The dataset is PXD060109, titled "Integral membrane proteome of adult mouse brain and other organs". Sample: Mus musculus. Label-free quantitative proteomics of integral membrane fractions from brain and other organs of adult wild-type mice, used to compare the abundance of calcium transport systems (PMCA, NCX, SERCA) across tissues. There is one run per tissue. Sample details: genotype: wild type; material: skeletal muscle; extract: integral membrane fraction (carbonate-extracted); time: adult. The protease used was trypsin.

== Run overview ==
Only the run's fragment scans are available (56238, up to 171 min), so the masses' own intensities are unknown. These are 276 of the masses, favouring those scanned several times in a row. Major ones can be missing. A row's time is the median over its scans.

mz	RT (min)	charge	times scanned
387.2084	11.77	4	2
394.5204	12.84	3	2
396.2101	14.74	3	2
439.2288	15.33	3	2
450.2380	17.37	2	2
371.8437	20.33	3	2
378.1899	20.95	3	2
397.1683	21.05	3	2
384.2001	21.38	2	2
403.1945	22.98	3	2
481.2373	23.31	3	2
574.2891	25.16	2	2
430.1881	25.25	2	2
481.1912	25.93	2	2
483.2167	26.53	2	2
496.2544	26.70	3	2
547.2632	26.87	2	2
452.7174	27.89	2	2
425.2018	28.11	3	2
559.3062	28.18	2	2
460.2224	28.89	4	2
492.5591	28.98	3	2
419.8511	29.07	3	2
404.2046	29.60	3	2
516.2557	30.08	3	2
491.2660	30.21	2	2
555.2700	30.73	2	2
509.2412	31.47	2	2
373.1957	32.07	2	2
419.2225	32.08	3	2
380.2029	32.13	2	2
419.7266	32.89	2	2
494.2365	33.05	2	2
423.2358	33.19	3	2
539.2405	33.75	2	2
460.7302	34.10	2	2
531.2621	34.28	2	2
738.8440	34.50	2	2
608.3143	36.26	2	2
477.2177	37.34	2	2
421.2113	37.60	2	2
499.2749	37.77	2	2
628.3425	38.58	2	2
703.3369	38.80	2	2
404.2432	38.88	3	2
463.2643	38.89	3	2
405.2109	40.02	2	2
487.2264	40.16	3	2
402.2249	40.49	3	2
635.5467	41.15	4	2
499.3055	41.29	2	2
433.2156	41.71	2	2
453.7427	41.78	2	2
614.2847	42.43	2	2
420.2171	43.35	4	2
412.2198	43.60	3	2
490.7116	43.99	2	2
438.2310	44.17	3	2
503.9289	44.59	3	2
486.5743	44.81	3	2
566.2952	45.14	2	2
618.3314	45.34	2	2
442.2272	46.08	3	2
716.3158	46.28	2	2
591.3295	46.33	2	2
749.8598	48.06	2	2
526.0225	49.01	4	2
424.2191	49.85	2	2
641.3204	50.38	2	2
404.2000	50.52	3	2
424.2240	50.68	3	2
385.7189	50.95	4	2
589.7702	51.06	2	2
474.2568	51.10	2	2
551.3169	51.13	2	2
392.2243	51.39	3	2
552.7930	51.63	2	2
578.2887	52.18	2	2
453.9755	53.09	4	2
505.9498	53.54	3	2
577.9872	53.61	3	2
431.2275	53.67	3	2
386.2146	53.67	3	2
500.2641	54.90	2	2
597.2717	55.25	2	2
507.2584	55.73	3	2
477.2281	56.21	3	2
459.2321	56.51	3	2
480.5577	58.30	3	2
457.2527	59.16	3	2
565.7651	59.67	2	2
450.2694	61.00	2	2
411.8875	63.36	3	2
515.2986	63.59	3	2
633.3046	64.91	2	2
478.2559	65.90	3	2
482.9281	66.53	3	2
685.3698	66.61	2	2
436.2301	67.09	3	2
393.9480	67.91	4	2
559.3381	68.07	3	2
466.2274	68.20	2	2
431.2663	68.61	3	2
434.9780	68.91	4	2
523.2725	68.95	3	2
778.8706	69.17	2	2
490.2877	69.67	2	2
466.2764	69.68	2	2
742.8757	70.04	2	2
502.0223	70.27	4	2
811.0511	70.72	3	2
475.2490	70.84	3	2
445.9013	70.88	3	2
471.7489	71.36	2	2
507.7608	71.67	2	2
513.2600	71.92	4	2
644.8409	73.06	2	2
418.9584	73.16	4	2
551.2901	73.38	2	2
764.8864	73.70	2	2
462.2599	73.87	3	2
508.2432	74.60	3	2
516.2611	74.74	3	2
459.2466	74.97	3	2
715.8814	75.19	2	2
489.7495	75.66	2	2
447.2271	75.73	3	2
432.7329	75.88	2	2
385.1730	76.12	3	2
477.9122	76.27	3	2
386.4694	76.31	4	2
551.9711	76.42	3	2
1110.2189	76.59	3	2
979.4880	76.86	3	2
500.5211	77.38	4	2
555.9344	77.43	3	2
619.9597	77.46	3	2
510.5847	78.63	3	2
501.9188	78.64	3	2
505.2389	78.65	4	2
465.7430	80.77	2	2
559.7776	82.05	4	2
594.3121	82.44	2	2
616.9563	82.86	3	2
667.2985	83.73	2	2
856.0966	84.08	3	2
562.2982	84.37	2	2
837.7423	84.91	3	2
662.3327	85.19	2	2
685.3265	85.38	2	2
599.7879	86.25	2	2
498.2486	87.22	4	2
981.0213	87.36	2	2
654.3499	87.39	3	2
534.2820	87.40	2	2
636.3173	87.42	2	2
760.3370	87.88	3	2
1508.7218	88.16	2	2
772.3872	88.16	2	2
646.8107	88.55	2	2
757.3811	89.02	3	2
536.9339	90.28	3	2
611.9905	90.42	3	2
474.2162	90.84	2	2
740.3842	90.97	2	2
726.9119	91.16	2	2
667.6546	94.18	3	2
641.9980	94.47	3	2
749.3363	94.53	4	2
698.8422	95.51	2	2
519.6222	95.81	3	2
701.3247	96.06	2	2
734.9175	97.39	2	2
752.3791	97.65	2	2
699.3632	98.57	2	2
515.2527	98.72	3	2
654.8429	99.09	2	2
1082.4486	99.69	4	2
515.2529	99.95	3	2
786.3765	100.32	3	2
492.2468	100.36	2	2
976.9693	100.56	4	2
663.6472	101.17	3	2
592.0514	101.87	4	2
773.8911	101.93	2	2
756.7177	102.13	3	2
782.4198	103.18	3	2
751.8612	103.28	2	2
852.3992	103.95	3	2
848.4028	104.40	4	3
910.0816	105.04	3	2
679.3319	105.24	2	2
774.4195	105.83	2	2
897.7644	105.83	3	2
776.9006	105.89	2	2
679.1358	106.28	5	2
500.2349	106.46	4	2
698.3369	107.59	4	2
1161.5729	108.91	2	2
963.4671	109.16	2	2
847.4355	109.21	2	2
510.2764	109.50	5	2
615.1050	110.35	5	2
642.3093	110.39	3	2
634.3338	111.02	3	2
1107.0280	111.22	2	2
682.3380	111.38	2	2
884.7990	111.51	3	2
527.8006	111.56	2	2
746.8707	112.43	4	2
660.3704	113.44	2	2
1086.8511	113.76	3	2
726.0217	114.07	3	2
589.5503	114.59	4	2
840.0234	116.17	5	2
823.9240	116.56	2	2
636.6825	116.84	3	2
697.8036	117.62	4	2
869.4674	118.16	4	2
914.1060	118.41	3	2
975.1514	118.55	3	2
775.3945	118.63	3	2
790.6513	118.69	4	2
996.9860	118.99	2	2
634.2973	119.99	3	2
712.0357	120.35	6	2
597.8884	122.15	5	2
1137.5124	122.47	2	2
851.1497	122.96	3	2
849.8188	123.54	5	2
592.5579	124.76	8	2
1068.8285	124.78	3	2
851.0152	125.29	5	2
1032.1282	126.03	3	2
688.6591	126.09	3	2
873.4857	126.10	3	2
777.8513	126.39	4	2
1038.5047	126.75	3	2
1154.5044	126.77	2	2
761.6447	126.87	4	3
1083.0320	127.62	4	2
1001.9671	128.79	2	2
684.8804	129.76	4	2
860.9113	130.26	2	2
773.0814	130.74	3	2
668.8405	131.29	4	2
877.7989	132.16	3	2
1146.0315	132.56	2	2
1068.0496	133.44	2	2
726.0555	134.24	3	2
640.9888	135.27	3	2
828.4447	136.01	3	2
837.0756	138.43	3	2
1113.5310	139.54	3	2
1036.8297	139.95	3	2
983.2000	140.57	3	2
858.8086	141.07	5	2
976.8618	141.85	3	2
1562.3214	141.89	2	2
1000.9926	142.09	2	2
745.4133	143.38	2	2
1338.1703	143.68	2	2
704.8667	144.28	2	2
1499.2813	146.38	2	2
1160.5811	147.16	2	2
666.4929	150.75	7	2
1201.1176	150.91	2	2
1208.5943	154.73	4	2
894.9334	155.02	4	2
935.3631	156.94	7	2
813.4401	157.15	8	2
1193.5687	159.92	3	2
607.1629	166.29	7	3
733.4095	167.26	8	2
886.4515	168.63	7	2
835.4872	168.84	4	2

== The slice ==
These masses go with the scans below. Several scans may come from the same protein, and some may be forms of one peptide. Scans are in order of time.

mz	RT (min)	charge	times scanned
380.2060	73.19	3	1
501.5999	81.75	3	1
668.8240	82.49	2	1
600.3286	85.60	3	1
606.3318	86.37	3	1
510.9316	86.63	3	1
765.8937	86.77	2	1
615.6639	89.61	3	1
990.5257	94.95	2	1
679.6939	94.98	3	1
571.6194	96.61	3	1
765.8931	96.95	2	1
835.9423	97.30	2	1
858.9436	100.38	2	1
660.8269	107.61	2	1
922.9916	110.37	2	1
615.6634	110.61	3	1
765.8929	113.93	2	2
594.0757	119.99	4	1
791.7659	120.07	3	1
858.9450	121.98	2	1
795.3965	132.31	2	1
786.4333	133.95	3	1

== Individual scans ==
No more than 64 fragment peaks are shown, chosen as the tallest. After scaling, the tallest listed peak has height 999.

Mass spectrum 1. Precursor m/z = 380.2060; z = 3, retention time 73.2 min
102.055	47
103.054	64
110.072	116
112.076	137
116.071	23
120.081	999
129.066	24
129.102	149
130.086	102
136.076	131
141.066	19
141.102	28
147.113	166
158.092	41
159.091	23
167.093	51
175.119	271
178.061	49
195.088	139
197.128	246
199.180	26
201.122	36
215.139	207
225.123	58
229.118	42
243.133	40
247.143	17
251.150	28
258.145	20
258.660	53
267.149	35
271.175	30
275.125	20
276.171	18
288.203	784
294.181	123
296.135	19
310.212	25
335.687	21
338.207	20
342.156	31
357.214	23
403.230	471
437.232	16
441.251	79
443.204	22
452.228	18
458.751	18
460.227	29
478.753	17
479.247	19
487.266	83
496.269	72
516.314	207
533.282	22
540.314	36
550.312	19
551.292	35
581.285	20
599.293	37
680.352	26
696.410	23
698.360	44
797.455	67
Suggested sequence: FGHTK[+27.9949]VFFK
Estimated confidence: 85%
Source protein: Myosin-4 (Myh4, Q5SX39) (or a close relative)
Explained peaks: 147.113: y1 +K; 294.181: y2 +F; 441.251: y3 +F; 540.314: y4 +V; 696.410: y5 +K[+27.9949]; 797.455: y6 +T; 496.269: y8^2 +GH; 342.156: b3 +FGH; 443.204: b4 +T; 599.293: b5 +K[+27.9949]; 698.360: b6 +V; 129.102: y1-H2O; 130.086: y1-NH3; 276.171: y2-H2O; 458.751: y7-H2O^2; 487.266: y8-H2O^2; 581.285: b5-H2O; 680.352: b6-H2O; 296.135: internal GHT; 357.214: internal TK[+27.9949]V; 452.228: internal GHTK[+27.9949]; 110.072: imm(H); 120.081: imm(F)

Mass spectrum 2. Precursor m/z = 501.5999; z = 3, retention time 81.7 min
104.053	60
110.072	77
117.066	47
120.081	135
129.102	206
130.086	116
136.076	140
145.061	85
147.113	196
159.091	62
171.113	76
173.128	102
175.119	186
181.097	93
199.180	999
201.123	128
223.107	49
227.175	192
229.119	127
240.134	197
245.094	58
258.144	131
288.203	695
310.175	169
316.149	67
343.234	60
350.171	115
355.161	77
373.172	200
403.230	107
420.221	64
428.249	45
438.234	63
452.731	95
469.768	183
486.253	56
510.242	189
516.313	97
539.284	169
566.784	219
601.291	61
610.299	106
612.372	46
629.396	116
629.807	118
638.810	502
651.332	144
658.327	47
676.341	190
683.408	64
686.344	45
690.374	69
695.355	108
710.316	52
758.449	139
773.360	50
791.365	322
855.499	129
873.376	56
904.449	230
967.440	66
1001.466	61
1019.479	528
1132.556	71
Suggested sequence: LLGSIDIDHTQYK
Estimated confidence: 99%
Source protein: Myosin-4 (Myh4, Q5SX39) (or a close relative)
Explained peaks: 147.113: y1 +K; 310.175: y2 +Y; 438.234: y3 +Q; 539.284: y4 +T; 676.341: y5 +H; 791.365: y6 +D; 904.449: y7 +I; 452.731: y7^2; 1019.479: y8 +D; 510.242: y8^2; 1132.556: y9 +I; 566.784: y9^2; 610.299: y10^2 +S; 638.810: y11^2 +G; 695.355: y12^2 +L; 227.175: b2 +LL; 129.102: y1-H2O; 130.086: y1-NH3; 420.221: y3-H2O; 658.327: y5-H2O; 773.360: y6-H2O; 1001.466: y8-H2O; 601.291: y10-H2O^2; 629.807: y11-H2O^2; 686.344: y12-H2O^2; 199.180: a2; 117.066: internal GS-CO; 145.061: internal GS; 171.113: internal LG; 173.128: internal SI-CO; 201.123: internal SI; 229.119: internal ID; 240.134: internal LGS-H2O; 258.144: internal LGS; 316.149: internal SID; 373.172: internal GSID; 110.072: imm(H); 136.076: imm(Y)

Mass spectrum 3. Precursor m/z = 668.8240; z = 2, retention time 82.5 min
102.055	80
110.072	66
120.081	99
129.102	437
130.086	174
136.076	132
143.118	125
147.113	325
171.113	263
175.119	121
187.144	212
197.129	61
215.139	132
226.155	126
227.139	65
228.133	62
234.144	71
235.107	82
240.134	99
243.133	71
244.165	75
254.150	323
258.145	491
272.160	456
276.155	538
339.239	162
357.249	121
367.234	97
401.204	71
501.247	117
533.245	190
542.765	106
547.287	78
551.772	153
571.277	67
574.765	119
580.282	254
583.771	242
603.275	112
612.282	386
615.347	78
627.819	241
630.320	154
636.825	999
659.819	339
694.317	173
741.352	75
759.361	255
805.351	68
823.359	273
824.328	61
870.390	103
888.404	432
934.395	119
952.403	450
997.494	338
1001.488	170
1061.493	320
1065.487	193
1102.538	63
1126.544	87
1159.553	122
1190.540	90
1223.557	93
Suggested sequence: LGTLEEM[+15.9949]RDEK
Estimated confidence: 99%
Source protein: Myosin-4 (Myh4, Q5SX39)
Explained peaks: 147.113: y1 +K; 276.155: y2 +E; 547.287: y4 +RD; 694.317: y5 +M[+15.9949]; 823.359: y6 +E; 952.403: y7 +E; 1065.487: y8 +L; 533.245: y8^2; 583.771: y9^2 +T; 1223.557: y10 +G; 612.282: y10^2; 171.113: b2 +LG; 272.160: b3 +T; 1061.493: b9; 1190.540: b10 +E; 129.102: y1-H2O; 130.086: y1-NH3; 258.145: y2-H2O; 630.320: y5-CH4SO; 759.361: y6-CH4SO; 805.351: y6-H2O; 888.404: y7-CH4SO; 934.395: y7-H2O; 1001.488: y8-CH4SO; 501.247: y8-CH4SO^2; 1102.538: y9-CH4SO; 551.772: y9-CH4SO^2; 574.765: y9-H2O^2; 1159.553: y10-CH4SO; 580.282: y10-CH4SO^2; 603.275: y10-H2O^2; 254.150: b3-H2O; 367.234: b4-H2O; 997.494: b9-CH4SO; 1126.544: b10-CH4SO; 143.118: a2; 244.165: a3; 636.825: precursor-CH4SO^2; 659.819: precursor-H2O^2; 187.144: internal TL-CO; 197.129: internal TL-H2O; 215.139: internal TL; 243.133: internal LE; 401.204: internal GTLE; 102.055: imm(E)

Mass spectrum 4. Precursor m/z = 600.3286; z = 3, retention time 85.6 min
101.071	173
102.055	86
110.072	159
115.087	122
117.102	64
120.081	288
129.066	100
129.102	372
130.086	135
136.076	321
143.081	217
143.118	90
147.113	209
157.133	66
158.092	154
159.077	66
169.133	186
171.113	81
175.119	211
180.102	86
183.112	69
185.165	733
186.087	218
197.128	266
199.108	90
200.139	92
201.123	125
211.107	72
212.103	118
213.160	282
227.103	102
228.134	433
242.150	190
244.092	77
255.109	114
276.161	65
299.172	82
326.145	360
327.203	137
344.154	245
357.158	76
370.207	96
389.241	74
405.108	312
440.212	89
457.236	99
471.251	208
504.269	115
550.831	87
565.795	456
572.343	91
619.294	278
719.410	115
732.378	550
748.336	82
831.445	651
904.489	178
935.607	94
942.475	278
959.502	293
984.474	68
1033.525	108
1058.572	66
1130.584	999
Suggested sequence: VLNASAIPEGQFID[-18.0106]SKK
Estimated confidence: 65%
Could also be: VLNASAIPEGQFIDS[-18.0106]KK - 20%
The doubt is over which residue is modified.
Source protein: Myosin-4 (Myh4, Q5SX39) (or a close relative)
Explained peaks, assuming the first: 147.113: y1 +K; 572.343: y5; 719.410: y6 +F; 904.489: y8 +GQ; 1033.525: y9 +E; 1130.584: y10 +P; 565.795: y10^2; 213.160: b2 +VL; 327.203: b3 +N; 129.102: y1-H2O; 130.086: y1-NH3; 185.165: a2; 299.172: internal LNA; 344.154: internal NASA; 101.071: imm(Q); 102.055: imm(E); 120.081: imm(F)

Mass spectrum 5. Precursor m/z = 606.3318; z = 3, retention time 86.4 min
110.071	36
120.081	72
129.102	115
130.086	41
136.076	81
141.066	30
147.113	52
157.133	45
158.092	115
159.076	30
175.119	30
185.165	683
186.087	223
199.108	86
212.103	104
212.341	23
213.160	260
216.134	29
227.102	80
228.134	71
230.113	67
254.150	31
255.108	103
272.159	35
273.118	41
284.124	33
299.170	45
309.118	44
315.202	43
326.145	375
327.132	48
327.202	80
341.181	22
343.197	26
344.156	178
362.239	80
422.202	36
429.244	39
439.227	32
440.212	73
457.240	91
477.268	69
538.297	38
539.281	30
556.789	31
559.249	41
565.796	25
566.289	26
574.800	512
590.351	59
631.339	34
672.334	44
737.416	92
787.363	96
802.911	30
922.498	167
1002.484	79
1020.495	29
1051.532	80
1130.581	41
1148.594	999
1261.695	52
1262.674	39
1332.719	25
Suggested sequence: VLNASAIPEGQFIDSKK
Estimated confidence: 99%
Source protein: Myosin-4 (Myh4, Q5SX39) (or a close relative)
Explained peaks: 147.113: y1 +K; 362.239: y3 +SK; 477.268: y4 +D; 590.351: y5 +I; 737.416: y6 +F; 922.498: y8 +GQ; 1051.532: y9 +E; 1148.594: y10 +P; 574.800: y10^2; 631.339: y11^2 +I; 1332.719: y12 +A; 802.911: y15^2 +NAS; 213.160: b2 +VL; 327.202: b3 +N; 129.102: y1-H2O; 130.086: y1-NH3; 1130.581: y10-H2O; 565.796: y10-H2O^2; 566.289: y10-NH3^2; 538.297: b6-H2O; 539.281: b6-NH3; 185.165: a2; 141.066: internal AS-H2O; 158.092: internal NA-CO; 159.076: internal AS; 186.087: internal NA; 199.108: internal PE-CO; 212.103: internal ASA-H2O; 216.134: internal SK; 227.102: internal PE; 228.134: internal LN; 230.113: internal ASA; 254.150: internal SAI-H2O; 255.108: internal NAS-H2O; 272.159: internal SAI; 273.118: internal NAS; 284.124: internal PEG; 299.170: internal LNA; 343.197: internal ASAI; 344.156: internal NASA; 559.249: internal PEGQF; 672.334: internal PEGQFI; 120.081: imm(F)

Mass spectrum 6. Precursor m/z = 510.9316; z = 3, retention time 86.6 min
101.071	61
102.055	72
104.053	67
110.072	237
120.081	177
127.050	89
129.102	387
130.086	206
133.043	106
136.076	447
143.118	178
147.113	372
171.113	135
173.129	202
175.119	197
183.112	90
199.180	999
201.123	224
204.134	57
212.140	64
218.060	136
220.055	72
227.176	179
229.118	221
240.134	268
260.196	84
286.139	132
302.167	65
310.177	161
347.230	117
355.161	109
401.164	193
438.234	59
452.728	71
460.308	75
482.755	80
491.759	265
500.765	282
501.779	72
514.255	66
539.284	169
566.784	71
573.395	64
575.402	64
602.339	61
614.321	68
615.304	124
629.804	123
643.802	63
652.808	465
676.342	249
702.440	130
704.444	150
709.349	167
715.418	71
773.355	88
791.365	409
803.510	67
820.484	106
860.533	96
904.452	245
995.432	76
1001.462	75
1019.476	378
Relative to scan 2, this peptide measures about 28.00 Da heavier. Shared peaks include that scan's y3, y4, y5, y6, y7, y7^2, y8 and y9^2. Shifted by that mass, divided by the ion's charge: that scan's y11^2 to 652.808, y12^2 to 709.349.
Suggested sequence: LLGS[+27.9949]IDIDHTQYK
Estimated confidence: 85%
Source protein: Myosin-4 (Myh4, Q5SX39) (or a close relative)
Explained peaks: 147.113: y1 +K; 310.177: y2 +Y; 438.234: y3 +Q; 539.284: y4 +T; 676.342: y5 +H; 791.365: y6 +D; 904.452: y7 +I; 452.728: y7^2; 1019.476: y8 +D; 566.784: y9^2 +I; 652.808: y11^2 +GS[+27.9949]; 709.349: y12^2 +L; 227.176: b2 +LL; 129.102: y1-H2O; 130.086: y1-NH3; 773.355: y6-H2O; 1001.462: y8-H2O; 643.802: y11-H2O^2; 199.180: a2; 143.118: internal LG-CO; 171.113: internal LG; 201.123: internal S[+27.9949]I-CO; 229.118: internal S[+27.9949]I; 286.139: internal LGS[+27.9949]; 401.164: internal GS[+27.9949]ID; 101.071: imm(Q); 110.072: imm(H); 136.076: imm(Y)

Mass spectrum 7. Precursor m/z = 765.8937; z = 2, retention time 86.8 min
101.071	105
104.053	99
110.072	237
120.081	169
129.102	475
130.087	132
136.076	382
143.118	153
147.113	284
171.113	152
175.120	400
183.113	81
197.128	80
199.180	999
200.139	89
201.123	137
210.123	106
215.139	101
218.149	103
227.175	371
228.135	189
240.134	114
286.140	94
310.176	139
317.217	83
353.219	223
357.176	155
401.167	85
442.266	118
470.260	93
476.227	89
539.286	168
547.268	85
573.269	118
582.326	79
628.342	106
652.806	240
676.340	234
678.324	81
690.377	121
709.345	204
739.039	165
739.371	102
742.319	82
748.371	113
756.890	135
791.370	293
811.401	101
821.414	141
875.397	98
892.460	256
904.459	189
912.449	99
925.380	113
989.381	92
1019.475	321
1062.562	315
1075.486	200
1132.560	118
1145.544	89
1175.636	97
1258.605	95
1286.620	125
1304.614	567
The same neutral mass as scan 6, in a different charge state and at about the same time. The peaks in common include scan 6's y2, y4, y5, y6, y7, y8, y11^2 and y12^2.
Suggested sequence: LLGS[+27.9949]IDIDHTQYK
Estimated confidence: 85%
Source protein: Myosin-4 (Myh4, Q5SX39) (or a close relative)
Explained peaks: 147.113: y1 +K; 310.176: y2 +Y; 539.286: y4 +TQ; 676.340: y5 +H; 791.370: y6 +D; 904.459: y7 +I; 1019.475: y8 +D; 1132.560: y9 +I; 1304.614: y11 +GS[+27.9949]; 652.806: y11^2; 709.345: y12^2 +L; 227.175: b2 +LL; 129.102: y1-H2O; 130.087: y1-NH3; 199.180: a2; 756.890: precursor-H2O^2; 143.118: internal LG-CO; 171.113: internal LG; 286.140: internal LGS[+27.9949]; 401.167: internal GS[+27.9949]ID; 101.071: imm(Q); 110.072: imm(H); 136.076: imm(Y)

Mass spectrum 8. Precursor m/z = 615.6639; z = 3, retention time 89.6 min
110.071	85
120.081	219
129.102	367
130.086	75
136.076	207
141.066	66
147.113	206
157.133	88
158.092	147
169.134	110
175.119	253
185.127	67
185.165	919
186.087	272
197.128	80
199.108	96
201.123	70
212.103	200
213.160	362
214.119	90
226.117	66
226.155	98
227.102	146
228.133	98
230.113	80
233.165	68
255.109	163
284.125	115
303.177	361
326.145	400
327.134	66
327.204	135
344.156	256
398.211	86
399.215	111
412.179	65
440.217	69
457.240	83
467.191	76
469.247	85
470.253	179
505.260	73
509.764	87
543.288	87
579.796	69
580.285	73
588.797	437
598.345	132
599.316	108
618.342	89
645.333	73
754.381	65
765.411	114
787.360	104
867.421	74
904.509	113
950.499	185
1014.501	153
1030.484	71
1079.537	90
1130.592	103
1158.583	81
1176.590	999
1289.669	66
Compared with scan 5, this peptide measures about 28.00 Da heavier. Recurring here: scan 5's b2, b3 and y1. Moved by the same mass: scan 5's y4 to 505.260, y5 to 618.342, y6 to 765.411, y8 to 950.499, y9 to 1079.537.
Suggested sequence: VLNASAIPEGQFIDS[+27.9949]KK
Estimated confidence: 85%
Source protein: Myosin-4 (Myh4, Q5SX39) (or a close relative)
Explained peaks: 147.113: y1 +K; 505.260: y4 +DS[+27.9949]K; 618.342: y5 +I; 765.411: y6 +F; 950.499: y8 +GQ; 1079.537: y9 +E; 1176.590: y10 +P; 588.797: y10^2; 1289.669: y11 +I; 645.333: y11^2; 213.160: b2 +VL; 327.204: b3 +N; 129.102: y1-H2O; 130.086: y1-NH3; 1158.583: y10-H2O; 579.796: y10-H2O^2; 580.285: y10-NH3^2; 185.165: a2; 157.133: internal AI-CO; 158.092: internal NA-CO; 185.127: internal AI; 186.087: internal NA; 199.108: internal PE-CO; 212.103: internal ASA-H2O; 227.102: internal PE; 228.133: internal LN; 230.113: internal ASA; 284.125: internal PEG; 344.156: internal NASA; 412.179: internal PEGQ; 120.081: imm(F)

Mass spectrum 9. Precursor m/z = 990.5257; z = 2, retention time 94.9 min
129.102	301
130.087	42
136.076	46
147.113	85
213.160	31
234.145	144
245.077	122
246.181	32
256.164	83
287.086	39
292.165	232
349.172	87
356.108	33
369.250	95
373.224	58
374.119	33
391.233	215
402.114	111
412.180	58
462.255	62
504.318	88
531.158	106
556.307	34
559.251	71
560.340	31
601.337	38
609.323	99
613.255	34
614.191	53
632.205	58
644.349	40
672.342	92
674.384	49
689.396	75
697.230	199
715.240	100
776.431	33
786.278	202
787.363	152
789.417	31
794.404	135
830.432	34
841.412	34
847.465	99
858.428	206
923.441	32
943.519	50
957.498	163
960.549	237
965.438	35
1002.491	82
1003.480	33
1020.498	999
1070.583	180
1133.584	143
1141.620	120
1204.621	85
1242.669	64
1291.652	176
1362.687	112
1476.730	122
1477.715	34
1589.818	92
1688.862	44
Suggested sequence: YKVLNASAIPEGQFIDSK
Estimated confidence: 99%
Source protein: Myosin-4 (Myh4, Q5SX39) (or a close relative)
Explained peaks: 147.113: y1 +K; 234.145: y2 +S; 349.172: y3 +D; 462.255: y4 +I; 609.323: y5 +F; 794.404: y7 +GQ; 923.441: y8 +E; 1020.498: y9 +P; 1133.584: y10 +I; 1204.621: y11 +A; 1291.652: y12 +S; 1362.687: y13 +A; 1476.730: y14 +N; 1589.818: y15 +L; 292.165: b2 +YK; 391.233: b3 +V; 504.318: b4 +L; 689.396: b6 +NA; 776.431: b7 +S; 847.465: b8 +A; 960.549: b9 +I; 129.102: y1-H2O; 130.087: y1-NH3; 1002.491: y9-H2O; 1003.480: y9-NH3; 373.224: b3-H2O; 601.337: b5-NH3; 830.432: b8-NH3; 943.519: b9-NH3; 213.160: internal VL; 412.180: internal PEGQ; 559.251: internal PEGQF; 136.076: imm(Y)

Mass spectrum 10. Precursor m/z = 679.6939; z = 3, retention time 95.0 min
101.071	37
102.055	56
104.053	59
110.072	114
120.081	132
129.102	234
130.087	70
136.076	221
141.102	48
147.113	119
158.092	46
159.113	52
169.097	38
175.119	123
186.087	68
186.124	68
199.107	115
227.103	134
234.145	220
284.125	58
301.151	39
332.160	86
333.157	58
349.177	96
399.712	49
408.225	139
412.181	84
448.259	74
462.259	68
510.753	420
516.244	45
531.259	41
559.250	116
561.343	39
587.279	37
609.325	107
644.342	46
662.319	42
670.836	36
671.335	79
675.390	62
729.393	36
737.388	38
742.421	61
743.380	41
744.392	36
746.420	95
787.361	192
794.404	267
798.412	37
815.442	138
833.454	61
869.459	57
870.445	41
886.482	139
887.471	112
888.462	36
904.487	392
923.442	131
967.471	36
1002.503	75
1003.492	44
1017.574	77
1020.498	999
Compared with scan 9, this peptide measures about 57.02 Da heavier. Shared peaks include scan 9's y1, y2, y3, y4, y5, y7, y8 and y9. Shifted by that mass: that scan's b3 to 448.259, b4 to 561.343, b6 to 746.420, b7 to 833.454, b8 to 904.487.
Suggested sequence: YK[+57.0215]VLNASAIPEGQFIDSK
Estimated confidence: 50%
Could also be: [+57.0215]-YKVLNASAIPEGQFIDSK - 20%
The doubt is over which residue is modified.
Source protein: Myosin-4 (Myh4, Q5SX39) (or a close relative), if the peptide is right
Explained peaks, assuming the first: 147.113: y1 +K; 234.145: y2 +S; 349.177: y3 +D; 462.259: y4 +I; 609.325: y5 +F; 737.388: y6 +Q; 794.404: y7 +G; 923.442: y8 +E; 1020.498: y9 +P; 510.753: y9^2; 448.259: b3 +YK[+57.0215]V; 561.343: b4 +L; 675.390: b5 +N; 746.420: b6 +A; 833.454: b7 +S; 904.487: b8 +A; 1017.574: b9 +I; 129.102: y1-H2O; 130.087: y1-NH3; 1002.503: y9-H2O; 1003.492: y9-NH3; 332.160: b2-NH3; 729.393: b6-NH3; 815.442: b7-H2O; 408.225: b7-H2O^2; 886.482: b8-H2O; 887.471: b8-NH3; 158.092: internal NA-CO; 186.087: internal NA; 199.107: internal PE-CO; 227.103: internal PE; 284.125: internal PEG; 333.157: internal GQF; 412.181: internal PEGQ; 559.250: internal PEGQF; 101.071: imm(Q); 102.055: imm(E); 120.081: imm(F); 136.076: imm(Y)

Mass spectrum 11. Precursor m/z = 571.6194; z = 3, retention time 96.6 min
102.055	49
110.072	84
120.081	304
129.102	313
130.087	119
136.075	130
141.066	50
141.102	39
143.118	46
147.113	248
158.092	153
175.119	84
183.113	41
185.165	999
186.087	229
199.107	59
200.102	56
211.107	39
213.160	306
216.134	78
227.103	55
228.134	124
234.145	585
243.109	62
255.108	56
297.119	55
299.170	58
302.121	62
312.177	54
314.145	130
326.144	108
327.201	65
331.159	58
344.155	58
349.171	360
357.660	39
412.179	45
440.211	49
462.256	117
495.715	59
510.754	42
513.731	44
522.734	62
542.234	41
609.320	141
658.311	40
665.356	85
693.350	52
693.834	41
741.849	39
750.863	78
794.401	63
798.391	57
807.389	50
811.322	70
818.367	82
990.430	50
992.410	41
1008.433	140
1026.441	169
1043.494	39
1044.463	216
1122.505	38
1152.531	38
Against scan 5, the neutral mass is about 104.14 Da lighter. The peaks in common include that scan's b2, b3 and y1. Shifted by that mass, divided by the ion's charge: that scan's y10 to 1044.463 (y9 here), y10^2 to 522.734 (y9^2 here).
Suggested sequence: VLNASAIPEGQFIDSK with an aluminium ion in place of three protons (+23.958 Da); the site is not settled
Estimated confidence: 90%
Source protein: Myosin-4 (Myh4, Q5SX39) (or a close relative)
Explained peaks: 147.113: y1 +K; 234.145: y2 +S; 349.171: y3 +D; 462.256: y4 +I; 609.320: y5 +F; 794.401: y7 +GQ; 1044.463: y9 +PE[+23.9581]; 522.734: y9^2; 658.311: y12^2 +SAI; 693.834: y13^2 +A; 750.863: y14^2 +N; 807.389: y15^2 +L; 213.160: b2 +VL; 327.201: b3 +N; 129.102: y1-H2O; 130.087: y1-NH3; 216.134: y2-H2O; 331.159: y3-H2O; 1026.441: y9-H2O; 513.731: y9-H2O^2; 741.849: y14-H2O^2; 798.391: y15-H2O^2; 185.165: a2; 158.092: internal NA-CO; 186.087: internal NA; 228.134: internal LN; 299.170: internal LNA; 344.155: internal NASA; 120.081: imm(F)

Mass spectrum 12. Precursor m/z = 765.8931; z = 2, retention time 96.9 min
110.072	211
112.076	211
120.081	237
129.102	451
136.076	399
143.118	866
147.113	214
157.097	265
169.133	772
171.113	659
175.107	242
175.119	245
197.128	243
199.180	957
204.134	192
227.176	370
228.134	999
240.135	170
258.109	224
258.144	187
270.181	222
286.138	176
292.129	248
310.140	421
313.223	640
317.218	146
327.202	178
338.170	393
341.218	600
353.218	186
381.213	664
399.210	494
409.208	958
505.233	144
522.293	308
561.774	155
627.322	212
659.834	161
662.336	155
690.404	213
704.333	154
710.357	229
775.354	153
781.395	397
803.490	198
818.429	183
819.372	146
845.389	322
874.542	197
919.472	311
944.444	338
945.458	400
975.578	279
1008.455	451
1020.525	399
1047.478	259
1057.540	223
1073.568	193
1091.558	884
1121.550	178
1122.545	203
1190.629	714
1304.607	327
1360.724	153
Suggested sequence: LLGSIDIDHTQYK[+27.9949]
Estimated confidence: 35%
Source protein: Myosin-4 (Myh4, Q5SX39) (or a close relative), if the peptide is right
Explained peaks: 175.107: y1 +K[+27.9949]; 338.170: y2 +Y; 704.333: y5 +HTQ; 819.372: y6 +D; 1047.478: y8 +DI; 1304.607: y11 +GSI; 227.176: b2 +LL; 157.097: y1-H2O; 353.218: b4-H2O; 199.180: a2; 110.072: imm(H); 136.076: imm(Y)

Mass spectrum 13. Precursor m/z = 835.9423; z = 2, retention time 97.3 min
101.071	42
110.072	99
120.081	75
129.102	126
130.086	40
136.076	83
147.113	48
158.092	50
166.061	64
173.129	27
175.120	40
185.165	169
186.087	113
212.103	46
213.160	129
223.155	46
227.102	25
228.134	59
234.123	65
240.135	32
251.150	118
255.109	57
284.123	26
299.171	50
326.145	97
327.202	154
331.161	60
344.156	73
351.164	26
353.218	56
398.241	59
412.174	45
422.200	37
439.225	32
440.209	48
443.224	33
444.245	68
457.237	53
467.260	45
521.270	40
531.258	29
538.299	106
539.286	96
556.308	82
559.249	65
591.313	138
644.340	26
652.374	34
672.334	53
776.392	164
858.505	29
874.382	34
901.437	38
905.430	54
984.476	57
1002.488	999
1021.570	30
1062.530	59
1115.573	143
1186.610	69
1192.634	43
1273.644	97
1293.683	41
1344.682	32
Relative to scan 11, this peptide measures about 41.97 Da lighter. The peaks in common include scan 11's b2, b3 and y1. Moved by the same mass: that scan's y9 to 1002.488.
Suggested sequence: VLNASAIPEGQFID[-18.0106]SK
Estimated confidence: 65%
Could also be: VLNASAIPEGQFIDS[-18.0106]K - 20%
The doubt is over which residue is modified.
Source protein: Myosin-4 (Myh4, Q5SX39) (or a close relative)
Explained peaks, assuming the first: 147.113: y1 +K; 331.161: y3 +D[-18.0106]S; 444.245: y4 +I; 591.313: y5 +F; 776.392: y7 +GQ; 905.430: y8 +E; 1002.488: y9 +P; 1115.573: y10 +I; 1186.610: y11 +A; 1273.644: y12 +S; 1344.682: y13 +A; 213.160: b2 +VL; 327.202: b3 +N; 398.241: b4 +A; 556.308: b6 +SA; 129.102: y1-H2O; 130.086: y1-NH3; 984.476: y9-H2O; 467.260: b5-H2O; 538.299: b6-H2O; 539.286: b6-NH3; 185.165: a2; 158.092: internal NA-CO; 186.087: internal NA; 227.102: internal PE; 228.134: internal LN; 284.123: internal PEG; 299.171: internal LNA; 344.156: internal NASA; 559.249: internal PEGQF; 672.334: internal PEGQFI; 101.071: imm(Q); 120.081: imm(F)

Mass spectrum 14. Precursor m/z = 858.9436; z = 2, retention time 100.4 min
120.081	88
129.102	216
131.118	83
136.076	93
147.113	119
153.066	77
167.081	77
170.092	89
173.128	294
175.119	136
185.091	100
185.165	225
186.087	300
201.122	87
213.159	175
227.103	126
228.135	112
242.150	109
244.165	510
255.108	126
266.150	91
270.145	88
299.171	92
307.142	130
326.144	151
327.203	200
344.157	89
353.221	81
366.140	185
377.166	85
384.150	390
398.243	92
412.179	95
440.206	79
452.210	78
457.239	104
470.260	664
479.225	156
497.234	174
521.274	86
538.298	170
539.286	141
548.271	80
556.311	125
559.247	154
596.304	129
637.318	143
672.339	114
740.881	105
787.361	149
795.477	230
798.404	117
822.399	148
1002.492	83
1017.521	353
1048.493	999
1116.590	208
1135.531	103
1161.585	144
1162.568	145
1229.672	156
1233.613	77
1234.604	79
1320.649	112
Against scan 8, this peptide measures about 128.10 Da lighter. The peaks in common include that scan's b2, b3 and y1. Shifted by that mass: that scan's y4 to 377.166 (y3 here), y6 to 637.318 (y5 here), y8 to 822.399 (y7 here), y10 to 1048.493 (y9 here), y11 to 1161.585 (y10 here).
Suggested sequence: VLNASAIPEGQFIDS[+27.9949]K
Estimated confidence: 90%
Source protein: Myosin-4 (Myh4, Q5SX39) (or a close relative)
Explained peaks: 147.113: y1 +K; 377.166: y3 +DS[+27.9949]; 637.318: y5 +FI; 822.399: y7 +GQ; 1048.493: y9 +PE; 1161.585: y10 +I; 213.159: b2 +VL; 327.203: b3 +N; 398.243: b4 +A; 556.311: b6 +SA; 129.102: y1-H2O; 538.298: b6-H2O; 539.286: b6-NH3; 185.165: a2; 299.171: internal LNA; 344.157: internal NASA; 412.179: internal PEGQ; 559.247: internal PEGQF; 672.339: internal PEGQFI; 120.081: imm(F)

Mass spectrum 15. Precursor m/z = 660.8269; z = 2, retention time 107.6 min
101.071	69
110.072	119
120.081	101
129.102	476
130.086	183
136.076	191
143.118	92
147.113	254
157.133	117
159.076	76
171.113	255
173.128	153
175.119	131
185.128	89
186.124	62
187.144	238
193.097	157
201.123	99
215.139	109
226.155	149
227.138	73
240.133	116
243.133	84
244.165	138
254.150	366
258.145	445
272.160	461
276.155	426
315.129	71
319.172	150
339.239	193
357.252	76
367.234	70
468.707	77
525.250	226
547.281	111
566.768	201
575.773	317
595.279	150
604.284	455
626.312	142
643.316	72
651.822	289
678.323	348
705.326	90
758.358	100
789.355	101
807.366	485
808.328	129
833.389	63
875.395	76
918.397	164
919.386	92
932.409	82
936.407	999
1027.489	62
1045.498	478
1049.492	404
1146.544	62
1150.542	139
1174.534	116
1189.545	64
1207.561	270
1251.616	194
Compared with scan 3, this peptide measures about 15.99 Da lighter. Shared peaks include scan 3's b2, b3, y1, y2 and y4. Shifted by that mass: that scan's b9 to 1045.498, b10 to 1174.534, y5 to 678.323, y6 to 807.366, y7 to 936.407.
Suggested sequence: LGTLEEMRDEK
Estimated confidence: 99%
Source protein: Myosin-4 (Myh4, Q5SX39)
Explained peaks: 147.113: y1 +K; 276.155: y2 +E; 547.281: y4 +RD; 678.323: y5 +M; 807.366: y6 +E; 936.407: y7 +E; 468.707: y7^2; 1049.492: y8 +L; 525.250: y8^2; 1150.542: y9 +T; 575.773: y9^2; 1207.561: y10 +G; 604.284: y10^2; 171.113: b2 +LG; 272.160: b3 +T; 1045.498: b9; 1174.534: b10 +E; 129.102: y1-H2O; 130.086: y1-NH3; 258.145: y2-H2O; 789.355: y6-H2O; 918.397: y7-H2O; 919.386: y7-NH3; 566.768: y9-H2O^2; 1189.545: y10-H2O; 595.279: y10-H2O^2; 254.150: b3-H2O; 367.234: b4-H2O; 1027.489: b9-H2O; 143.118: a2; 244.165: a3; 1146.544: a10; 651.822: precursor-H2O^2; 159.076: internal GT; 187.144: internal TL-CO; 215.139: internal TL; 243.133: internal LE

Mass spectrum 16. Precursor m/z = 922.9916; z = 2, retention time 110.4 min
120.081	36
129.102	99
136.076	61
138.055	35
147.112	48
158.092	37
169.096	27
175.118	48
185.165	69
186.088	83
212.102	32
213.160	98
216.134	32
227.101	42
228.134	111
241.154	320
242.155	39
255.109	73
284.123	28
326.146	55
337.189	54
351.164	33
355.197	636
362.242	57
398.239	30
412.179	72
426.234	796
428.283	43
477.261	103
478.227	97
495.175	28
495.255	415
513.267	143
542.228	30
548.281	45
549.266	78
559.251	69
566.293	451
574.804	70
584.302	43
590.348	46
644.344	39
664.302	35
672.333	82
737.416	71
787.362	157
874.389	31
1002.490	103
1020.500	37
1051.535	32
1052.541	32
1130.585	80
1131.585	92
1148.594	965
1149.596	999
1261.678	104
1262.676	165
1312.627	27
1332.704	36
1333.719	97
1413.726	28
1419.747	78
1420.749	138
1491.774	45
Against scan 5, this peptide measures about 28.00 Da heavier. Recurring here: that scan's y3, y4, y5, y6, y9, y10, y10^2 and y12. Moved by the same mass: scan 5's b2 to 241.154, b3 to 355.197.
Suggested sequence: [+27.9949]-VLNASAIPEGQFIDSKK
Estimated confidence: 90%
Source protein: Myosin-4 (Myh4, Q5SX39) (or a close relative)
Explained peaks: 147.112: y1 +K; 362.242: y3 +SK; 477.261: y4 +D; 590.348: y5 +I; 737.416: y6 +F; 1051.535: y9 +EGQ; 1148.594: y10 +P; 574.804: y10^2; 1261.678: y11 +I; 1332.704: y12 +A; 1419.747: y13 +S; 241.154: b2 +[+27.9949]-VL; 355.197: b3 +N; 426.234: b4 +A; 513.267: b5 +S; 584.302: b6 +A; 129.102: y1-H2O; 1130.585: y10-H2O; 1131.585: y10-NH3; 337.189: b3-H2O; 495.255: b5-H2O; 566.293: b6-H2O; 213.160: a2; 398.239: a4; 158.092: internal NA-CO; 186.088: internal NA; 216.134: internal SK; 227.101: internal PE; 228.134: internal LN; 284.123: internal PEG; 412.179: internal PEGQ; 559.251: internal PEGQF; 672.333: internal PEGQFI; 120.081: imm(F); 1052.541: y9 13C; 1149.596: y10 13C

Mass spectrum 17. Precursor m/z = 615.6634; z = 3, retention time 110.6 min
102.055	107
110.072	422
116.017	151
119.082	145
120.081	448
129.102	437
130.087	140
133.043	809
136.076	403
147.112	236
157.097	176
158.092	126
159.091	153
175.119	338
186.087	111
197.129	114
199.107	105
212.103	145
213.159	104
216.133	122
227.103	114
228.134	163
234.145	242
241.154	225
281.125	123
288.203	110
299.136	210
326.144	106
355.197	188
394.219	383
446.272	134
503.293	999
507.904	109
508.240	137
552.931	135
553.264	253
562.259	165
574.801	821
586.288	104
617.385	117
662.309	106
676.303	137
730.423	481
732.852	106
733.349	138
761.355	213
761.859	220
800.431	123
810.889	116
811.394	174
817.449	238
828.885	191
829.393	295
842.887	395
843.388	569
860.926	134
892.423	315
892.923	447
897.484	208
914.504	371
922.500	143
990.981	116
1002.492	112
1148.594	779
Suggested sequence: [+27.9949]-VLNASAIPEGQFIDSKK
Estimated confidence: 35%
Source protein: Myosin-4 (Myh4, Q5SX39) (or a close relative), if the peptide is right
Explained peaks: 147.112: y1 +K; 922.500: y8; 1148.594: y10 +PE; 574.801: y10^2; 241.154: b2 +[+27.9949]-VL; 355.197: b3 +N; 129.102: y1-H2O; 130.087: y1-NH3; 213.159: a2; 102.055: imm(E); 120.081: imm(F)

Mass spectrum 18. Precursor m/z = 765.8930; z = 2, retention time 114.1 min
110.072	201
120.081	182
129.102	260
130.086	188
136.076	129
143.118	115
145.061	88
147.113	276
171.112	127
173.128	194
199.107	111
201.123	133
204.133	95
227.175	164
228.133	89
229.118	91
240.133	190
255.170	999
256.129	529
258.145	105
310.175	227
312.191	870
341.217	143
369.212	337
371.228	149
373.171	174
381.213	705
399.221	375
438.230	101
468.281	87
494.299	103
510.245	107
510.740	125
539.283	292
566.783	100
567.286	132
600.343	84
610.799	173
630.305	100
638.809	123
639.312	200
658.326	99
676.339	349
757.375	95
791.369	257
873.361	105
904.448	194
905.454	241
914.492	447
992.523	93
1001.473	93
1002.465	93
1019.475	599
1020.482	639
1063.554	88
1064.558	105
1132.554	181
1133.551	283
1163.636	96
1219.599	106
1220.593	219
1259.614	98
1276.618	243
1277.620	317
Same precursor as scan 7, but 27 min later. A modification may sit on another residue here, which would move the fragments between the two sites. Recurring here: that scan's y1, y2, y4, y5, y6, y7, y8 and y9.
Suggested sequence: [+27.9949]-LLGSIDIDHTQYK
Estimated confidence: 90%
Source protein: Myosin-4 (Myh4, Q5SX39) (or a close relative)
Explained peaks: 147.113: y1 +K; 310.175: y2 +Y; 438.230: y3 +Q; 539.283: y4 +T; 676.339: y5 +H; 791.369: y6 +D; 904.448: y7 +I; 1019.475: y8 +D; 510.245: y8^2; 1132.554: y9 +I; 566.783: y9^2; 1219.599: y10 +S; 1276.618: y11 +G; 638.809: y11^2; 255.170: b2 +[+27.9949]-LL; 312.191: b3 +G; 399.221: b4 +S; 129.102: y1-H2O; 130.086: y1-NH3; 658.326: y5-H2O; 1001.473: y8-H2O; 1002.465: y8-NH3; 630.305: y11-NH3^2; 381.213: b4-H2O; 494.299: b5-H2O; 227.175: a2; 371.228: a4; 757.375: precursor-NH3^2; 143.118: internal LG-CO; 145.061: internal GS; 171.112: internal LG; 173.128: internal SI-CO; 201.123: internal SI; 229.118: internal ID; 240.133: internal LGS-H2O; 258.145: internal LGS; 373.171: internal GSID; 110.072: imm(H); 136.076: imm(Y); 567.286: y9^2 13C; 1020.482: y8 13C; 1277.620: y11 13C

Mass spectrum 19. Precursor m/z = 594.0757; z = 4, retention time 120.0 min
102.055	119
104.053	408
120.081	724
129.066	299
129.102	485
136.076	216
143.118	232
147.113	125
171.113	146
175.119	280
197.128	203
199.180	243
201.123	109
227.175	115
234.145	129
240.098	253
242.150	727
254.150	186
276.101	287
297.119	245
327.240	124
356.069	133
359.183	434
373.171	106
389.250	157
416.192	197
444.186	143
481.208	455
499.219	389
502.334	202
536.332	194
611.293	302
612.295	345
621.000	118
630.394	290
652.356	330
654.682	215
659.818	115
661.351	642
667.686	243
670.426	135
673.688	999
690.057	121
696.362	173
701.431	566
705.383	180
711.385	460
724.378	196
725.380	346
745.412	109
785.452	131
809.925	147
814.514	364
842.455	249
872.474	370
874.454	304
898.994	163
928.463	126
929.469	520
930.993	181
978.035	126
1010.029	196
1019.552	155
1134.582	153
Suggested sequence: AGLLGTLEEM[+15.9949]RDEKLAQLITR
Estimated confidence: 99%
Source protein: Myosin-4 (Myh4, Q5SX39)
Explained peaks: 175.119: y1 +R; 389.250: y3 +IT; 502.334: y4 +L; 630.394: y5 +Q; 701.431: y6 +A; 814.514: y7 +L; 536.332: y9^2 +EK; 745.412: y12^2 +M[+15.9949]RD; 809.925: y13^2 +E; 874.454: y14^2 +E; 930.993: y15^2 +L; 621.000: y15^3; 654.682: y16^3 +T; 1010.029: y17^2 +G; 673.688: y17^3; 711.385: y18^3 +L; 129.066: b2 +AG; 242.150: b3 +L; 842.455: y14-CH4SO^2; 898.994: y15-CH4SO^2; 978.035: y17-CH4SO^2; 373.171: internal DEK; 102.055: imm(E); 104.053: imm(M)

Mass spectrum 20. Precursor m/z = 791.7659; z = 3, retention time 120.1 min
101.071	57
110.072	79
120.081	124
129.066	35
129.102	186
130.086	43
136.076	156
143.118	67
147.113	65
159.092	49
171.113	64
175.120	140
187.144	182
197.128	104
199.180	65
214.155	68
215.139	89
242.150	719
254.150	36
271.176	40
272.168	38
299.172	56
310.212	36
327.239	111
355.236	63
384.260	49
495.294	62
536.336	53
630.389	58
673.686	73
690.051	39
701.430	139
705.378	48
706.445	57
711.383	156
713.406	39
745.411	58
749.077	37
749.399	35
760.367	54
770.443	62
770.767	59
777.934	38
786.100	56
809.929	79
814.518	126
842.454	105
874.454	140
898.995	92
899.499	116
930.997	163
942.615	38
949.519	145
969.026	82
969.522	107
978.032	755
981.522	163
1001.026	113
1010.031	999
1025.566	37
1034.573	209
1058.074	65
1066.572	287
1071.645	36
Same neutral mass as scan 19, in a different charge state and at about the same time. Shared peaks include that scan's y7, y9^2, y12^2, y13^2, y14^2, y15^2, y17^2 and y18^3.
Suggested sequence: AGLLGTLEEM[+15.9949]RDEKLAQLITR
Estimated confidence: 99%
Source protein: Myosin-4 (Myh4, Q5SX39)
Explained peaks: 175.120: y1 +R; 630.389: y5; 701.430: y6 +A; 814.518: y7 +L; 942.615: y8 +K; 1071.645: y9 +E; 536.336: y9^2; 745.411: y12^2 +M[+15.9949]RD; 809.929: y13^2 +E; 874.454: y14^2 +E; 930.997: y15^2 +L; 981.522: y16^2 +T; 1010.031: y17^2 +G; 1066.572: y18^2 +L; 711.383: y18^3; 749.077: y19^3 +L; 129.066: b2 +AG; 242.150: b3 +L; 355.236: b4 +L; 777.934: y13-CH4SO^2; 842.454: y14-CH4SO^2; 898.995: y15-CH4SO^2; 949.519: y16-CH4SO^2; 978.032: y17-CH4SO^2; 1001.026: y17-H2O^2; 1034.573: y18-CH4SO^2; 1058.074: y18-NH3^2; 495.294: b6-H2O; 101.071: a2; 214.155: a3; 327.239: a4; 786.100: precursor-NH3^3; 143.118: internal GL-CO; 171.113: internal GL; 187.144: internal TL-CO; 197.128: internal TL-H2O; 215.139: internal TL; 899.499: y15-CH4SO^2 13C

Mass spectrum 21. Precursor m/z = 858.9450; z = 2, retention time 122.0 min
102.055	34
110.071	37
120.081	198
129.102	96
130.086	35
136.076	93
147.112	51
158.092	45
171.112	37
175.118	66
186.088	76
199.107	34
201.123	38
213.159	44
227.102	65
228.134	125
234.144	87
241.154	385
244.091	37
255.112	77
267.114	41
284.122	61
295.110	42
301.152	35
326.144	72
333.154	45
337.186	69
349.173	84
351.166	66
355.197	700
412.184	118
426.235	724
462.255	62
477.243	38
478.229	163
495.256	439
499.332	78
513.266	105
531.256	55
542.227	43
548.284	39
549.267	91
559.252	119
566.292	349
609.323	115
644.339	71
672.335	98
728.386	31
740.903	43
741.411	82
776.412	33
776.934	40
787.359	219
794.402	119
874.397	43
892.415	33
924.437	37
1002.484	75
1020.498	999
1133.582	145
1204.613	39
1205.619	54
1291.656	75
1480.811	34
Against scan 16, the neutral mass is about 128.09 Da lighter. Shared peaks include scan 16's b2, b3, b4, b5 and y1. Moved by the same mass: scan 16's y3 to 234.144 (y2 here), y4 to 349.173 (y3 here), y5 to 462.255 (y4 here), y6 to 609.323 (y5 here), y10 to 1020.498 (y9 here).
Suggested sequence: [+27.9949]-VLNASAIPEGQFIDSK
Estimated confidence: 90%
Source protein: Myosin-4 (Myh4, Q5SX39) (or a close relative)
Explained peaks: 147.112: y1 +K; 234.144: y2 +S; 349.173: y3 +D; 462.255: y4 +I; 609.323: y5 +F; 794.402: y7 +GQ; 1020.498: y9 +PE; 1133.582: y10 +I; 1204.613: y11 +A; 1291.656: y12 +S; 241.154: b2 +[+27.9949]-VL; 355.197: b3 +N; 426.235: b4 +A; 513.266: b5 +S; 129.102: y1-H2O; 130.086: y1-NH3; 1002.484: y9-H2O; 337.186: b3-H2O; 495.256: b5-H2O; 566.292: b6-H2O; 213.159: a2; 158.092: internal NA-CO; 186.088: internal NA; 199.107: internal PE-CO; 227.102: internal PE; 228.134: internal LN; 284.122: internal PEG; 333.154: internal GQF; 412.184: internal PEGQ; 559.252: internal PEGQF; 672.335: internal PEGQFI; 102.055: imm(E); 120.081: imm(F); 1205.619: y11 13C

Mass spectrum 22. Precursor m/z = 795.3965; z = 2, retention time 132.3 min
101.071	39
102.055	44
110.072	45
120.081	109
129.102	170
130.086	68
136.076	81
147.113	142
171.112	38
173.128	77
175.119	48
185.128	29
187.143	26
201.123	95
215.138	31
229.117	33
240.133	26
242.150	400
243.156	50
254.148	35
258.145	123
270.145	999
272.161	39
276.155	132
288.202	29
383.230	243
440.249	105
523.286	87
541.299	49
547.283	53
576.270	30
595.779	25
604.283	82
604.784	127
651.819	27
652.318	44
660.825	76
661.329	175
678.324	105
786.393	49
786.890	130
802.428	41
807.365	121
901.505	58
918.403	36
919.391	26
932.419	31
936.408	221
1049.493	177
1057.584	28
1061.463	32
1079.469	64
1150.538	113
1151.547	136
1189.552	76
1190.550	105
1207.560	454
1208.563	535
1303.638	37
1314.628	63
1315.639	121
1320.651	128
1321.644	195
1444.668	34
Relative to scan 15, this peptide measures about 269.14 Da heavier. Recurring here: scan 15's y4, y5, y6, y7, y8, y9, y10 and y10^2. Shifted by that mass: scan 15's b2 to 440.249 (b5 here), b3 to 541.299 (b6 here), b9 to 1314.628 (b12 here).
Suggested sequence: [+27.9949]-AGLLGTLEEMRDEK
Estimated confidence: 85%
Source protein: Myosin-4 (Myh4, Q5SX39)
Explained peaks: 147.113: y1 +K; 276.155: y2 +E; 547.283: y4 +RD; 678.324: y5 +M; 807.365: y6 +E; 936.408: y7 +E; 1049.493: y8 +L; 1150.538: y9 +T; 1207.560: y10 +G; 604.283: y10^2; 1320.651: y11 +L; 660.825: y11^2; 270.145: b3 +[+27.9949]-AGL; 383.230: b4 +L; 440.249: b5 +G; 541.299: b6 +T; 1314.628: b12; 129.102: y1-H2O; 130.086: y1-NH3; 258.145: y2-H2O; 918.403: y7-H2O; 1189.552: y10-H2O; 651.819: y11-H2O^2; 652.318: y11-NH3^2; 523.286: b6-H2O; 242.150: a3; 786.393: precursor-H2O^2; 171.112: internal GL; 187.143: internal TL-CO; 215.138: internal TL; 254.148: internal LGT-H2O; 272.161: internal LGT; 102.055: imm(E); 1151.547: y9 13C; 1190.550: y10-H2O 13C; 1208.563: y10 13C; 1321.644: y11 13C

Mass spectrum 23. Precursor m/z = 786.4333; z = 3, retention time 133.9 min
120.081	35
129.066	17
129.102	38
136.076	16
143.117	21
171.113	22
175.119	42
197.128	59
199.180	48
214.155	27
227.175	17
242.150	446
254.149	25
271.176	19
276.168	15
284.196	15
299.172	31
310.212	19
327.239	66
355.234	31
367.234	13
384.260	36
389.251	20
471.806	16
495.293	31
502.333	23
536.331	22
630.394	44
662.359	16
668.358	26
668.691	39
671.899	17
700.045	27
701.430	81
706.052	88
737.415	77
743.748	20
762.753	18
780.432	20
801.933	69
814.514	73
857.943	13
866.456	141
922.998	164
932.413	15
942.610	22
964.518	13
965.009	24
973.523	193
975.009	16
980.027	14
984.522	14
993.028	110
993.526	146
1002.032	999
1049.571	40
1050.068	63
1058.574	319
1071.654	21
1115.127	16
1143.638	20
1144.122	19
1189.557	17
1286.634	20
Compared with scan 19, this peptide measures about 16.00 Da lighter. Recurring here: scan 19's b3, y1, y3, y4, y5, y6, y7 and y9^2. Shifted by that mass, divided by the ion's charge: that scan's y12^2 to 737.415, y13^2 to 801.933, y14^2 to 866.456, y15^2 to 922.998, y17^2 to 1002.032.
Suggested sequence: AGLLGTLEEMRDEKLAQLITR
Estimated confidence: 99%
Source protein: Myosin-4 (Myh4, Q5SX39)
Explained peaks: 175.119: y1 +R; 276.168: y2 +T; 389.251: y3 +I; 502.333: y4 +L; 630.394: y5 +Q; 701.430: y6 +A; 814.514: y7 +L; 942.610: y8 +K; 471.806: y8^2; 1071.654: y9 +E; 536.331: y9^2; 671.899: y11^2 +RD; 737.415: y12^2 +M; 801.933: y13^2 +E; 866.456: y14^2 +E; 922.998: y15^2 +L; 973.523: y16^2 +T; 1002.032: y17^2 +G; 1058.574: y18^2 +L; 706.052: y18^3; 1115.127: y19^2 +L; 743.748: y19^3; 1143.638: y20^2 +G; 762.753: y20^3; 129.066: b2 +AG; 242.150: b3 +L; 355.234: b4 +L; 1286.634: b12; 857.943: y14-NH3^2; 964.518: y16-H2O^2; 965.009: y16-NH3^2; 993.028: y17-H2O^2; 993.526: y17-NH3^2; 1049.571: y18-H2O^2; 1050.068: y18-NH3^2; 495.293: b6-H2O; 214.155: a3; 327.239: a4; 780.432: precursor-H2O^3; 143.117: internal GL-CO; 171.113: internal GL; 199.180: internal LL-CO; 227.175: internal LL; 284.196: internal GLL

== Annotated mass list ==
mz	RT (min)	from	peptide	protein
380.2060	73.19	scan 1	FGHTK[+27.9949]VFFK	Myh4 (or a close relative)
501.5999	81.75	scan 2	LLGSIDIDHTQYK	Myh4 (or a close relative)
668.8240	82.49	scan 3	LGTLEEM[+15.9949]RDEK	Myh4
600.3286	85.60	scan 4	VLNASAIPEGQFID[-18.0106]SKK (site uncertain)	Myh4 (or a close relative)
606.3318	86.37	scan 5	VLNASAIPEGQFIDSKK	Myh4 (or a close relative)
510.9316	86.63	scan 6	LLGS[+27.9949]IDIDHTQYK	Myh4 (or a close relative)
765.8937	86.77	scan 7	LLGS[+27.9949]IDIDHTQYK	Myh4 (or a close relative)
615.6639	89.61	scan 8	VLNASAIPEGQFIDS[+27.9949]KK	Myh4 (or a close relative)
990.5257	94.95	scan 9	YKVLNASAIPEGQFIDSK	Myh4 (or a close relative)
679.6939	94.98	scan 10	YK[+57.0215]VLNASAIPEGQFIDSK (uncertain)	Myh4 (or a close relative), if the peptide is right
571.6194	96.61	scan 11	VLNASAIPEGQFIDSK, carrying an aluminium ion in place of three protons (+23.958 Da) at an undetermined site	Myh4 (or a close relative)
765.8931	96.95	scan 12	LLGSIDIDHTQYK[+27.9949] (only a guess)	Myh4 (or a close relative), if the peptide is right
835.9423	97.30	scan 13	VLNASAIPEGQFID[-18.0106]SK (site uncertain)	Myh4 (or a close relative)
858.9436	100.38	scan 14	VLNASAIPEGQFIDS[+27.9949]K	Myh4 (or a close relative)
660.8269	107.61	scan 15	LGTLEEMRDEK	Myh4
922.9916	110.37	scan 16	[+27.9949]-VLNASAIPEGQFIDSKK	Myh4 (or a close relative)
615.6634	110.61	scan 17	[+27.9949]-VLNASAIPEGQFIDSKK (only a guess)	Myh4 (or a close relative), if the peptide is right
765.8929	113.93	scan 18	[+27.9949]-LLGSIDIDHTQYK	Myh4 (or a close relative)
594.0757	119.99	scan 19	AGLLGTLEEM[+15.9949]RDEKLAQLITR	Myh4
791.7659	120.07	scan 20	AGLLGTLEEM[+15.9949]RDEKLAQLITR	Myh4
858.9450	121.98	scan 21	[+27.9949]-VLNASAIPEGQFIDSK	Myh4 (or a close relative)
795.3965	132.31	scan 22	[+27.9949]-AGLLGTLEEMRDEK	Myh4
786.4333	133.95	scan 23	AGLLGTLEEMRDEKLAQLITR	Myh4

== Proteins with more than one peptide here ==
- Scans 1, 2, 3, 4, 5, 6, 7, 8, 9, 11, 13, 14, 15, 16, 18, 19, 20, 21, 22 and 23: 8 peptides of Myosin-4 (Myh4, Q5SX39). These scans cover residues 726-744 and 749-791 of its 1939 residues. 5 of the peptides could also come from a close relative. Scans 10, 12 and 17 may belong here too.